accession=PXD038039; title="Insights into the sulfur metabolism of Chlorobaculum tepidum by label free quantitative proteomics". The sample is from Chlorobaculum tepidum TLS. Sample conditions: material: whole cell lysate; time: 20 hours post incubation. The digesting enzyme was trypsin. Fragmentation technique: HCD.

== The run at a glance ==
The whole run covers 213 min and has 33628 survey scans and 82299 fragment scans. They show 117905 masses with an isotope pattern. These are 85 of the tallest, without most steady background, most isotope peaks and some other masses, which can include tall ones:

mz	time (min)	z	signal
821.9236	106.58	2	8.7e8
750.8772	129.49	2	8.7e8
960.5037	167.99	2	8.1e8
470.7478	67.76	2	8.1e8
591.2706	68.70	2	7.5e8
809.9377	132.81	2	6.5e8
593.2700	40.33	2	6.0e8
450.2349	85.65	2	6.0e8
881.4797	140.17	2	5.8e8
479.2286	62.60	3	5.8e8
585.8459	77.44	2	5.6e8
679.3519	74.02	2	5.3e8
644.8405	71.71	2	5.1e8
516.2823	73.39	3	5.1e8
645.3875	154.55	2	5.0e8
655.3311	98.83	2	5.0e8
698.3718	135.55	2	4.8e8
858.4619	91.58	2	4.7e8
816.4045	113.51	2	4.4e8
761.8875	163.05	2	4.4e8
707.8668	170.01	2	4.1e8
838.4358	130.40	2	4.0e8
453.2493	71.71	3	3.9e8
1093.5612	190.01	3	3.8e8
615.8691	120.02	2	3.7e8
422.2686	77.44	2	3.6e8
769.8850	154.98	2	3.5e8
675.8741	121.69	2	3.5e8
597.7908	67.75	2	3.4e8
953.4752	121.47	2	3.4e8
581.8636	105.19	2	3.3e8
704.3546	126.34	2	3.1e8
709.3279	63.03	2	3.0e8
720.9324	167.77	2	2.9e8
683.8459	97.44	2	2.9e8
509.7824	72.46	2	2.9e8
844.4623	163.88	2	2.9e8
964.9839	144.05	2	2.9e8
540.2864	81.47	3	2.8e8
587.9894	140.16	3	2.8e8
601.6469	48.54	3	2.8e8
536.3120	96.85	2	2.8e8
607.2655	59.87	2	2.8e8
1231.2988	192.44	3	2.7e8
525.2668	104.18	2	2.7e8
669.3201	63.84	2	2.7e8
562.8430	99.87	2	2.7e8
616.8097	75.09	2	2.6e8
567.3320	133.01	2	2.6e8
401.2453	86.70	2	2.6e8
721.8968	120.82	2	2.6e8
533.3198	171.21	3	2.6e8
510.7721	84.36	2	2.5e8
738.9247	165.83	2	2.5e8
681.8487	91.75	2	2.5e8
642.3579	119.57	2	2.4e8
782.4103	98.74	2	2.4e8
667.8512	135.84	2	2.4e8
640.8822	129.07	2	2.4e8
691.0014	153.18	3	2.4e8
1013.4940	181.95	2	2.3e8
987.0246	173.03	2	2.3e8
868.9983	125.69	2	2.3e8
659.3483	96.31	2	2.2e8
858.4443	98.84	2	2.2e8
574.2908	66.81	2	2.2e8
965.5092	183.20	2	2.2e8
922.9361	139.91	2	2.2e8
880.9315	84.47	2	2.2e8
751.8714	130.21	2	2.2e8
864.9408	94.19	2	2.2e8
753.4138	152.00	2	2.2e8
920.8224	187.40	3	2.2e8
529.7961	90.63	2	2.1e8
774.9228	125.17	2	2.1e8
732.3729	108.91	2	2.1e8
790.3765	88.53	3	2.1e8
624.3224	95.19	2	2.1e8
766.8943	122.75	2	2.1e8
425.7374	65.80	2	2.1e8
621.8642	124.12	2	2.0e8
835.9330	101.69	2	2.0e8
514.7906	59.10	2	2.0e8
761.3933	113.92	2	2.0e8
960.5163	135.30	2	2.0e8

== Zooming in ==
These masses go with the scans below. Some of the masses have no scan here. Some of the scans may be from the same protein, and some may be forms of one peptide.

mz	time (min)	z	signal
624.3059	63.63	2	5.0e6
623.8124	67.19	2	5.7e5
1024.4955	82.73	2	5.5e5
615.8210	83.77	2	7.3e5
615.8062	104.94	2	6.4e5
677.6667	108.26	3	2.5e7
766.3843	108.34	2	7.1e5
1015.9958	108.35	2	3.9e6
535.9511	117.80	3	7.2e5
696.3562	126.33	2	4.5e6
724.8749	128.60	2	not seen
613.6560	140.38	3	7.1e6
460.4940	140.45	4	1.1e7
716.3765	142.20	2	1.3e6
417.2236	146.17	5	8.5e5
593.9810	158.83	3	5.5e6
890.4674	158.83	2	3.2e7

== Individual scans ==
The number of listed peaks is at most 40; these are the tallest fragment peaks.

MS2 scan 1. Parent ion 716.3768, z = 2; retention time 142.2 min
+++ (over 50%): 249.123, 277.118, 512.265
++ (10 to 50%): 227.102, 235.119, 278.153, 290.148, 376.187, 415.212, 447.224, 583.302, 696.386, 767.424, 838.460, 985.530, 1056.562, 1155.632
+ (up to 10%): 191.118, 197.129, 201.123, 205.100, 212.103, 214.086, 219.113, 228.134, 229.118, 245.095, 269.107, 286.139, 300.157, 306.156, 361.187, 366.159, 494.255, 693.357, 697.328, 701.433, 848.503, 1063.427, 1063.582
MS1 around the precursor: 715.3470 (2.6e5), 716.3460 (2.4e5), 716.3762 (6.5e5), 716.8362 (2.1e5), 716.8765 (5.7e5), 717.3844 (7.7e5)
Interpretation: FEVAFAALAPHMK, 99%
Matched peaks: 277.118 -> b2, 512.265 -> y4, 249.123 -> a2, 838.460 -> y8, 985.530 -> y9, 767.424 -> y7, 235.119 -> PH internal, 1056.562 -> y10, 376.187 -> b3, 583.302 -> y5, 696.386 -> y6, 415.212 -> y3, 447.224 -> b4, 290.148 -> AFA internal, 1155.632 -> y11, 278.153 -> y2, 201.123 -> EV-CO internal, 219.113 -> AF internal, 229.118 -> EV internal, 269.107 -> HM internal, 494.255 -> y4-H2O, 366.159 -> PHM internal, 306.156 -> APH internal, 361.187 -> AFAA internal, 300.157 -> EVA internal, 191.118 -> AF-CO internal

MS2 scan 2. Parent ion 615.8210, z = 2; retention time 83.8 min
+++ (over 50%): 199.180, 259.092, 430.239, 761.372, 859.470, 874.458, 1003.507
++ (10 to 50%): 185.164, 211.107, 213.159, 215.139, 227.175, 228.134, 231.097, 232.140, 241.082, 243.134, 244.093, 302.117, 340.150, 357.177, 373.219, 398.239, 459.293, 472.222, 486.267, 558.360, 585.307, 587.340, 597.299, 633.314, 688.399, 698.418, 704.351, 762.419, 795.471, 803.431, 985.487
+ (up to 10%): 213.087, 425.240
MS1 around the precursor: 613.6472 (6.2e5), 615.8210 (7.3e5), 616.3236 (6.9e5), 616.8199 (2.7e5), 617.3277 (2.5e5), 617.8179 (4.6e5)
Interpretation: LNELGAMNGVGR, 90%
Matched peaks: 761.372 -> y8, 1003.507 -> y10, 874.458 -> y9, 357.177 -> b3, 228.134 -> b2, 633.314 -> y6, 232.140 -> y2, 340.150 -> b3-NH3, 985.487 -> y10-H2O, 704.351 -> y7, 211.107 -> b2-NH3
Probably mixed in: EELPGM[+15.9949]VALQK (2+, m/z 615.83): 259.092 -> b2, 459.293 -> y4, 558.360 -> y5, 762.419 -> y7, 859.470 -> y8

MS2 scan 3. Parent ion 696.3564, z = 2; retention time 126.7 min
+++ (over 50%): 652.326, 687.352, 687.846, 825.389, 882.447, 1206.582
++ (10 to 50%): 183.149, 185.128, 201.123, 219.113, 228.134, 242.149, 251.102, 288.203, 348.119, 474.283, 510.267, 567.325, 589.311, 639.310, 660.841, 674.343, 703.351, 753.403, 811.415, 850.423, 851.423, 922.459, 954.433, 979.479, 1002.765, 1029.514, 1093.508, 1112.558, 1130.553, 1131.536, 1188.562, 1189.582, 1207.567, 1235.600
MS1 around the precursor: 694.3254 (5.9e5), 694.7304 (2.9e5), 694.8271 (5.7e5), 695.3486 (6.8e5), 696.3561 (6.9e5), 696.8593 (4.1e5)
Interpretation: APLREWEFTSR, 99%
Matched peaks: 687.846 -> precursor-NH3++, 687.352 -> precursor-H2O++, 882.447 -> b7, 1206.582 -> y9-NH3, 825.389 -> y6, 652.326 -> y10-NH3++, 954.433 -> y7, 510.267 -> y4, 1130.553 -> b9, 1029.514 -> b8, 1093.508 -> y8-NH3, 639.310 -> y5, 660.841 -> y10++, 811.415 -> PLREWE internal, 567.325 -> b5, 1112.558 -> b9-H2O, 753.403 -> b6

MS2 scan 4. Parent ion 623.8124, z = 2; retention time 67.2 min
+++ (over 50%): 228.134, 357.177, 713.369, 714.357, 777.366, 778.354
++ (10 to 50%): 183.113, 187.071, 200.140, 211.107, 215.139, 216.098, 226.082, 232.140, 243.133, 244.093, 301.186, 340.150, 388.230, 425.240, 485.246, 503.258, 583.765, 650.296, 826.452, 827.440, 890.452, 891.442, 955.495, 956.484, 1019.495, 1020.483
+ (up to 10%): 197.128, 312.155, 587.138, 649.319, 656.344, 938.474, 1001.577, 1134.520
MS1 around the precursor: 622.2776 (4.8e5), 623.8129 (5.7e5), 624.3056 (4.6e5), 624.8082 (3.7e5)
Relative to scan 2, this peptide measures about 15.98 Da heavier. The peaks in common include that scan's b2, b3 and y2. Shifted by that mass: scan 2's y8 to 777.366, y9 to 890.452, y10 to 1019.495.
Interpretation: LNELGAM[+15.9949]NGVGR, 99%
Matched peaks: 228.134 -> b2, 357.177 -> b3, 713.369 -> y8-CH4SO, 777.366 -> y8, 388.230 -> y4, 340.150 -> b3-NH3, 211.107 -> b2-NH3, 232.140 -> y2, 890.452 -> y9, 826.452 -> y9-CH4SO, 955.495 -> y10-CH4SO, 1019.495 -> y10, 200.140 -> a2, 485.246 -> y5-NH3, 656.344 -> y7-CH4SO

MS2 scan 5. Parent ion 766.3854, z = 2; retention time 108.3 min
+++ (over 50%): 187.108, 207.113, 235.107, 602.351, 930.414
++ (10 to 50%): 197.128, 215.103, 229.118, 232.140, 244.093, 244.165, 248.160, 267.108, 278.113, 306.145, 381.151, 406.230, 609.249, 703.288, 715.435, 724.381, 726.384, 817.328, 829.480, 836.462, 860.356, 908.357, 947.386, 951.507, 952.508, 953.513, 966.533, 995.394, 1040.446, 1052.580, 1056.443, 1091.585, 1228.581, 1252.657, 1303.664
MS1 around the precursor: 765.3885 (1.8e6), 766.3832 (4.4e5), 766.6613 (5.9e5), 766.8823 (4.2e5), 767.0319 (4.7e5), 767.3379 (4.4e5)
Interpretation: AYAMEHNIPVSATK, 99%
Matched peaks: 602.351 -> y6, 187.108 -> VS internal, 930.414 -> b8, 235.107 -> b2, 207.113 -> a2, 306.145 -> b3, 248.160 -> y2, 817.328 -> b7, 406.230 -> y4, 829.480 -> y8, 197.128 -> PV internal, 715.435 -> y7, 703.288 -> b6, 966.533 -> y9, 267.108 -> EH internal, 381.151 -> EHN internal

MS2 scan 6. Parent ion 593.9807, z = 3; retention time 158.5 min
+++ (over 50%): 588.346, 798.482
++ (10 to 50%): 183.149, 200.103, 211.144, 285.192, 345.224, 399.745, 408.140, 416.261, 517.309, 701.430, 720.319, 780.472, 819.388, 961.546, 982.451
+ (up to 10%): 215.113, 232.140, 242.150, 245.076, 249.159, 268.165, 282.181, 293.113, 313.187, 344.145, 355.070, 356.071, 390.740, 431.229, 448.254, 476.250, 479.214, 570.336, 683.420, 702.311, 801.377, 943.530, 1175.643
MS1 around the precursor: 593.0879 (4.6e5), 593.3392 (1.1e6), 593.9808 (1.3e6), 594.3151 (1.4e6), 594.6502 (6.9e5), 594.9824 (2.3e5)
Interpretation: AGALYEDVYPLATALGR, 99%
Matched peaks: 798.482 -> y8, 588.346 -> y6, 517.309 -> y5, 701.430 -> y7, 183.149 -> PL-CO internal, 200.103 -> b3, 399.745 -> y8++, 416.261 -> y4, 819.388 -> b8, 780.472 -> y8-H2O, 408.140 -> YED internal, 982.451 -> b9, 345.224 -> y3, 211.144 -> PL internal, 961.546 -> y9, 720.319 -> b7, 285.192 -> a4, 313.187 -> b4, 232.140 -> y2, 293.113 -> YE internal, 390.740 -> y8-H2O++, 570.336 -> y6-H2O, 282.181 -> PLA internal, 344.145 -> EDV internal, 245.076 -> ED internal, 683.420 -> y7-H2O, 801.377 -> b8-H2O, 242.150 -> GAL internal, 1175.643 -> y11, 476.250 -> b5, 215.113 -> y2-NH3, 943.530 -> y9-H2O, 448.254 -> a5, 702.311 -> b7-H2O

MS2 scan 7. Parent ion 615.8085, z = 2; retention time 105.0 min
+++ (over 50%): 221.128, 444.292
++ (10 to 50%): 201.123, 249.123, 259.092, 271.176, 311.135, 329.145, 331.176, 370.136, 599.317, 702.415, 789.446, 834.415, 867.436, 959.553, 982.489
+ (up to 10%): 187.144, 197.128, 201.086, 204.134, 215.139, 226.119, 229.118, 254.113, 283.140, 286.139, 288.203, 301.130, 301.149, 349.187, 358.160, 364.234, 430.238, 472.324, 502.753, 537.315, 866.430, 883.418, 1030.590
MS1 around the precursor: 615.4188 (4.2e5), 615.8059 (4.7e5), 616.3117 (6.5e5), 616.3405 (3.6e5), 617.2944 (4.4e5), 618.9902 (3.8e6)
Interpretation: TFVEEYIW[+15.9949]K, 40%
Matched peaks: 221.128 -> a2, 249.123 -> b2, 331.176 -> y2-H2O, 982.489 -> y7, 883.418 -> y6, 349.187 -> y2, 358.160 -> VEE internal

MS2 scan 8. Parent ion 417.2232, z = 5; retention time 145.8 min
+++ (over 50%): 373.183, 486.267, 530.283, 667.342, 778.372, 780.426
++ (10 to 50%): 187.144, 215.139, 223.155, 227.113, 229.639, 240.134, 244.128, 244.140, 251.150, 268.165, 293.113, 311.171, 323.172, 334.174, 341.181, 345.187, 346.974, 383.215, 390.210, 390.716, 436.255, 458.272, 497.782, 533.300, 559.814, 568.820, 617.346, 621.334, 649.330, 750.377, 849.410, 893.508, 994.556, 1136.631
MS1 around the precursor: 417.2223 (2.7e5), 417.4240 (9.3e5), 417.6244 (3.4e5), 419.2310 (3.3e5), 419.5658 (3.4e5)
Interpretation: SREIYEAPAATILHFAHR, 99%
Matched peaks: 530.283 -> y4, 486.267 -> b4, 667.342 -> y5, 373.183 -> b3, 780.426 -> y6, 778.372 -> b6, 334.174 -> y5++, 458.272 -> a4, 383.215 -> y3, 649.330 -> b5, 345.187 -> a3, 849.410 -> b7, 187.144 -> TI-CO internal, 390.716 -> y6++, 227.113 -> b2-NH3, 244.140 -> b2, 621.334 -> a5, 251.150 -> LH internal, 568.820 -> y10++, 750.377 -> a6, 893.508 -> y7, 240.134 -> APA internal, 244.128 -> AAT internal, 311.171 -> APAA internal, 994.556 -> y8, 293.113 -> YE internal, 341.181 -> PAAT internal, 497.782 -> y8++, 223.155 -> LH-CO internal, 215.139 -> TI internal, 1136.631 -> y10, 617.346 -> y11++, 533.300 -> y9++, 559.814 -> y10-H2O++

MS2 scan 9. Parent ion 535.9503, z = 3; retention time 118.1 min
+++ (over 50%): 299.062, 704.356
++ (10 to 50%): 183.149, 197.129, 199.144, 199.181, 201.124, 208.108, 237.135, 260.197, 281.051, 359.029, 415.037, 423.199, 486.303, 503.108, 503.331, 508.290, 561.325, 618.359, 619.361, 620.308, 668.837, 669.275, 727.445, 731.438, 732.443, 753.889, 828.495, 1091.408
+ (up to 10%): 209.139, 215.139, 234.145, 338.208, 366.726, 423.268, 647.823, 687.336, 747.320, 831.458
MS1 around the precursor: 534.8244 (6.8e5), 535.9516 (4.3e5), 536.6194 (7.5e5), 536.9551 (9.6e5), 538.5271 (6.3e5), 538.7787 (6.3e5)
Interpretation: VVAPLREW[+15.9949]EFTSR, 35%
Matched peaks: 704.356 -> y11++, 668.837 -> y10++, 199.144 -> b2, 753.889 -> y12++, 620.308 -> y9++

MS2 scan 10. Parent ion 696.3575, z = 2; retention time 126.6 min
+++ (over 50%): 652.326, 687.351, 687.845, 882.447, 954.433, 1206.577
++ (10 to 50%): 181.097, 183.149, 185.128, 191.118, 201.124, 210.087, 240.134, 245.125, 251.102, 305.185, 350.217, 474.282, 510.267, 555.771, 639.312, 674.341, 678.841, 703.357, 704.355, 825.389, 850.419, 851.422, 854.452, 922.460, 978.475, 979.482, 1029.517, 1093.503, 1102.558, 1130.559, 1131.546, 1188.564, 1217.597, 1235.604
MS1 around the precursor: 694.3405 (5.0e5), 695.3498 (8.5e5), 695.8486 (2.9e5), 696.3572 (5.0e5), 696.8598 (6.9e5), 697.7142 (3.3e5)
The same precursor as scan 3 and at about the same time. Recurring here: that scan's b7, b8, b9, y4, y5, y6 and y7.
Interpretation: APLREWEFTSR, 99%
Matched peaks: 687.845 -> precursor-NH3++, 687.351 -> precursor-H2O++, 882.447 -> b7, 954.433 -> y7, 652.326 -> y10-NH3++, 825.389 -> y6, 510.267 -> y4, 1093.503 -> y8-NH3, 1029.517 -> b8, 245.125 -> y2-NH3, 1130.559 -> b9, 854.452 -> a7, 639.312 -> y5, 555.771 -> y8++, 1217.597 -> b10

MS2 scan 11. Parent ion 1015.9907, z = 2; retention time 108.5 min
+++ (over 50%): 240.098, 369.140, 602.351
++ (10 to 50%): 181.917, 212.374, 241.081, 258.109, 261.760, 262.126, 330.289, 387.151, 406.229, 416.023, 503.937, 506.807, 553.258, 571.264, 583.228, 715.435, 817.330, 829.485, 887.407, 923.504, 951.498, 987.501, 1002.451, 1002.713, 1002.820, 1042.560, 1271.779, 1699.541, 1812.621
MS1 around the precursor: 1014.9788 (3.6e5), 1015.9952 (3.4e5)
Compared with scan 5, this peptide measures about 499.21 Da heavier. The two peak together, so the shorter may have broken off the longer in the ion source. Recurring here: that scan's y4, y6, y7 and y8.
Interpretation: EQEIAYAMEHNIPVSATK, 90%
Matched peaks: 602.351 -> y6, 240.098 -> b2-H2O, 369.140 -> b3-H2O, 387.151 -> b3, 258.109 -> b2, 406.229 -> y4, 241.081 -> b2-NH3, 829.485 -> y8, 715.435 -> y7, 553.258 -> b5-H2O

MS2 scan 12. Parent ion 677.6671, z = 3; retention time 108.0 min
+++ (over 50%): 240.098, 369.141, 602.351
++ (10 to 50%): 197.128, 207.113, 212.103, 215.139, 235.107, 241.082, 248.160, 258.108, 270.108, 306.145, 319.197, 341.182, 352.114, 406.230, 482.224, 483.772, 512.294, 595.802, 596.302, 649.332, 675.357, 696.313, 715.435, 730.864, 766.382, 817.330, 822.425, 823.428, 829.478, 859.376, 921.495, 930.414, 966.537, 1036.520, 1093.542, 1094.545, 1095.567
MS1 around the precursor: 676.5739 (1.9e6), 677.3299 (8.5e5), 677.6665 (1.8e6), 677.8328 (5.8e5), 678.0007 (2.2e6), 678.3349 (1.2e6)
Same neutral mass as scan 11, in a different charge state. Recurring here: that scan's b2, y4, y6, y7 and y8.
Interpretation: EQEIAYAMEHNIPVSATK, 99%
Matched peaks: 240.098 -> b2-H2O, 602.351 -> y6, 369.141 -> b3-H2O, 766.382 -> y14++, 966.537 -> y9, 406.230 -> y4, 248.160 -> y2, 730.864 -> y13++, 829.478 -> y8, 649.332 -> y12++, 241.082 -> b2-NH3, 235.107 -> AY internal, 258.108 -> b2, 207.113 -> AY-CO internal, 483.772 -> y9++, 715.435 -> y7, 197.128 -> PV internal, 306.145 -> AYA internal, 482.224 -> b4-H2O, 319.197 -> y3

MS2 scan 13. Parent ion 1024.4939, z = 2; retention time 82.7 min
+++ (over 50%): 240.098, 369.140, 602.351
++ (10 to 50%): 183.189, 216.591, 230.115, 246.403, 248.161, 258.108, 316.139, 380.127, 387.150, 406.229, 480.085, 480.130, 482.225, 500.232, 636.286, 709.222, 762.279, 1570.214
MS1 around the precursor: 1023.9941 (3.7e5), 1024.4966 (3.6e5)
Interpretation: EQEIAYAM[+15.9949]EHNIPVSATK isolated at M+1, 90%
Matched peaks: 602.351 -> y6, 240.098 -> b2-H2O, 369.140 -> b3-H2O, 406.229 -> y4, 387.150 -> b3, 248.161 -> y2, 258.108 -> b2, 482.225 -> b4-H2O, 230.115 -> a2, 500.232 -> b4

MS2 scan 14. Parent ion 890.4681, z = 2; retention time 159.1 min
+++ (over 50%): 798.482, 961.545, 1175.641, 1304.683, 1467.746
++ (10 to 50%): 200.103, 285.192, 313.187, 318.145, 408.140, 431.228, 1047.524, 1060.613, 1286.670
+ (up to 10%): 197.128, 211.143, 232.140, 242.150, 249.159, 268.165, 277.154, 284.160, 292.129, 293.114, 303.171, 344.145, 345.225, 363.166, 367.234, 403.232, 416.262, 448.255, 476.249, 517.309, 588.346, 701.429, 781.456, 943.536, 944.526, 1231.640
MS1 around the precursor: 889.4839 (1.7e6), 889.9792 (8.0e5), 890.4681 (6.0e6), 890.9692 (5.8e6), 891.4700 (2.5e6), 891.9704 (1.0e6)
Same neutral mass as scan 6, in a different charge state. Shared peaks include scan 6's y3, y4, y5, y6, y7, y8, y9 and y11.
Interpretation: AGALYEDVYPLATALGR, 99%
Matched peaks: 798.482 -> y8, 961.545 -> y9, 1304.683 -> y12, 1175.641 -> y11, 1467.746 -> y13, 200.103 -> b3, 1060.613 -> y10, 285.192 -> a4, 408.140 -> YED internal, 313.187 -> b4, 1286.670 -> y12-H2O, 249.159 -> LY-CO internal, 448.255 -> a5, 588.346 -> y6, 517.309 -> y5, 232.140 -> y2, 293.114 -> YE internal, 781.456 -> y8-NH3, 344.145 -> EDV internal, 476.249 -> b5, 345.225 -> y3, 416.262 -> y4, 277.154 -> LY internal, 242.150 -> GAL internal, 944.526 -> y9-NH3, 701.429 -> y7, 943.536 -> y9-H2O, 211.143 -> PL internal

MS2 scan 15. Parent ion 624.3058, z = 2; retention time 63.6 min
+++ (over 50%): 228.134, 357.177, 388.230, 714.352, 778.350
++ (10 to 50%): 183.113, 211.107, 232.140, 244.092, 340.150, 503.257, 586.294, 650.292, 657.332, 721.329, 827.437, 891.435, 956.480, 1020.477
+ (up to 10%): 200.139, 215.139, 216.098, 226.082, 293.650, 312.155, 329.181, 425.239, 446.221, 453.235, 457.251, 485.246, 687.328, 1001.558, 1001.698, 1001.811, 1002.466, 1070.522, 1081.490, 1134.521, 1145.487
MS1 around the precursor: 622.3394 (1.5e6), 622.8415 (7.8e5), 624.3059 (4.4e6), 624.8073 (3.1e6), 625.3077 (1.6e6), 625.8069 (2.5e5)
Compared with scan 4, the neutral mass is about 0.99 Da heavier. Shared peaks include that scan's b2, b3, y2 and y4. Moved by the same mass: that scan's y8 to 778.350, y9 to 891.435, y10 to 1020.477.
Interpretation: LNELGAM[+15.9949]N[+0.9840]GVGR, 99%
Matched peaks: 778.350 -> y8, 714.352 -> y8-CH4SO, 388.230 -> y4, 228.134 -> b2, 357.177 -> b3, 827.437 -> y9-CH4SO, 503.257 -> y5, 891.435 -> y9, 340.150 -> b3-NH3, 211.107 -> b2-NH3, 244.092 -> NE internal, 721.329 -> y7, 1020.477 -> y10, 650.292 -> y6, 956.480 -> y10-CH4SO, 586.294 -> y6-CH4SO, 657.332 -> y7-CH4SO, 232.140 -> y2, 226.082 -> NE-H2O internal, 200.139 -> a2, 216.098 -> NE-CO internal, 453.235 -> b4-NH3, 1070.522 -> y11-CH4SO, 446.221 -> y9++, 329.181 -> a3, 1002.466 -> y10-H2O, 1134.521 -> y11

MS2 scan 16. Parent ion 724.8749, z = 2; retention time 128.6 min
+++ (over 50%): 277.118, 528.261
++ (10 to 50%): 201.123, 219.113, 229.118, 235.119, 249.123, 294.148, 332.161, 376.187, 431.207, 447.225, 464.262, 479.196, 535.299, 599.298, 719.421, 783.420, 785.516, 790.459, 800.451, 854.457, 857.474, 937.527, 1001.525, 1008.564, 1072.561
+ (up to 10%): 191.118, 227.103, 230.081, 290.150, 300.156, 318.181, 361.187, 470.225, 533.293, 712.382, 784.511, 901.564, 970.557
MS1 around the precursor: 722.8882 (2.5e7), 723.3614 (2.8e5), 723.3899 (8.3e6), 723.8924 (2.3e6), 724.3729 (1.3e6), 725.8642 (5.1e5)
Interpretation: FEVAFAALAPHM[+15.9949]K isolated at M+1, 99%
Matched peaks: 277.118 -> b2, 528.261 -> y4, 249.123 -> a2, 464.262 -> y4-CH4SO, 376.187 -> b3, 854.457 -> y8, 790.459 -> y8-CH4SO, 294.148 -> y2, 783.420 -> y7, 1008.564 -> y10-CH4SO, 1001.525 -> y9, 937.527 -> y9-CH4SO, 599.298 -> y5, 719.421 -> y7-CH4SO, 235.119 -> PH internal, 431.207 -> y3, 447.225 -> b4, 219.113 -> AF internal, 1072.561 -> y10, 535.299 -> y5-CH4SO, 229.118 -> EV internal, 201.123 -> EV-CO internal, 290.150 -> AFA internal, 712.382 -> y6, 300.156 -> EVA internal, 318.181 -> VAF internal, 191.118 -> AF-CO internal, 361.187 -> AFAA internal

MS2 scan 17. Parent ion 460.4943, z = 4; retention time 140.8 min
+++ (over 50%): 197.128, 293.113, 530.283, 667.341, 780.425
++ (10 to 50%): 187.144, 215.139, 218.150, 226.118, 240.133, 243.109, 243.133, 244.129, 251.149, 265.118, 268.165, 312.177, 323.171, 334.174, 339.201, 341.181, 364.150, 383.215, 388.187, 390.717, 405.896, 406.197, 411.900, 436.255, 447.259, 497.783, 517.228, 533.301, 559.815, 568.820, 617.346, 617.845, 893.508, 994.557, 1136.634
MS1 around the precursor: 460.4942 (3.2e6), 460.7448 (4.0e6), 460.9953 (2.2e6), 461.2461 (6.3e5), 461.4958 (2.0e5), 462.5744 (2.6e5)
Compared with scan 8, the neutral mass is about 243.13 Da lighter. Shared peaks include scan 8's y6++, y7, y8, y8++, y9++, y10, y10++ and y11++. Shifted by that mass: scan 8's b4 to 243.133 (b2 here), b5 to 406.197 (b3 here).
Interpretation: EIYEAPAATILHFAHR, 99%
Matched peaks: 667.341 -> y5, 530.283 -> y4, 780.425 -> y6, 293.113 -> YE internal, 334.174 -> y5++, 215.139 -> a2, 265.118 -> YE-CO internal, 383.215 -> y3, 533.301 -> y9++, 390.717 -> y6++, 364.150 -> YEA internal, 568.820 -> y10++, 388.187 -> b3-H2O, 893.508 -> y7, 240.133 -> APA internal, 497.783 -> y8++, 411.900 -> y11+++, 994.557 -> y8, 243.133 -> b2, 312.177 -> y2, 617.845 -> y11++ iso1, 617.346 -> y11++, 447.259 -> y7++, 226.118 -> AAT-H2O internal, 251.149 -> LH internal, 559.815 -> y10-H2O++, 517.228 -> b4-H2O, 1136.634 -> y10, 341.181 -> PAAT internal, 244.129 -> AAT internal, 406.197 -> b3

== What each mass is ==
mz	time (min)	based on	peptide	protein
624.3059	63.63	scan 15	LNELGAM[+15.9949]N[+0.9840]GVGR	argG
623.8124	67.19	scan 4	LNELGAM[+15.9949]NGVGR	argG
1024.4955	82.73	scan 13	EQEIAYAM[+15.9949]EHNIPVSATK isolated at M+1	argG
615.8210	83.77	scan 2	LNELGAMNGVGR	argG
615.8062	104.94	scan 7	TFVEEYIW[+15.9949]K (only a guess)	argG, if the peptide is right
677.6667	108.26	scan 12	EQEIAYAMEHNIPVSATK	argG
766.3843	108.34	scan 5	AYAMEHNIPVSATK	argG
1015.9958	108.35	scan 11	EQEIAYAMEHNIPVSATK	argG
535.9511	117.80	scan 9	VVAPLREW[+15.9949]EFTSR (only a guess)	argG, if the peptide is right
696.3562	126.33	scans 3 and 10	APLREWEFTSR	argG
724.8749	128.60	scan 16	FEVAFAALAPHM[+15.9949]K isolated at M+1	argG
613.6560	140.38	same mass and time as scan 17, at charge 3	EIYEAPAATILHFAHR	argG
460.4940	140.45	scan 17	EIYEAPAATILHFAHR	argG
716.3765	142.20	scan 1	FEVAFAALAPHMK	argG
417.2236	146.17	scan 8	SREIYEAPAATILHFAHR	argG
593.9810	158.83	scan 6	AGALYEDVYPLATALGR	argG
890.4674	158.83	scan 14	AGALYEDVYPLATALGR	argG

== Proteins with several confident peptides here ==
- Scans 1, 2, 3, 4, 5, 6, 8, 10, 11, 12, 13, 14, 15, 16 and 17: 8 peptides of Argininosuccinate synthase (argG, Q8KDE0). These scans cover residues 80-96, 129-141, 144-172, 246-257 and 270-287 of its 401 residues. Scans 7 and 9 may belong here too.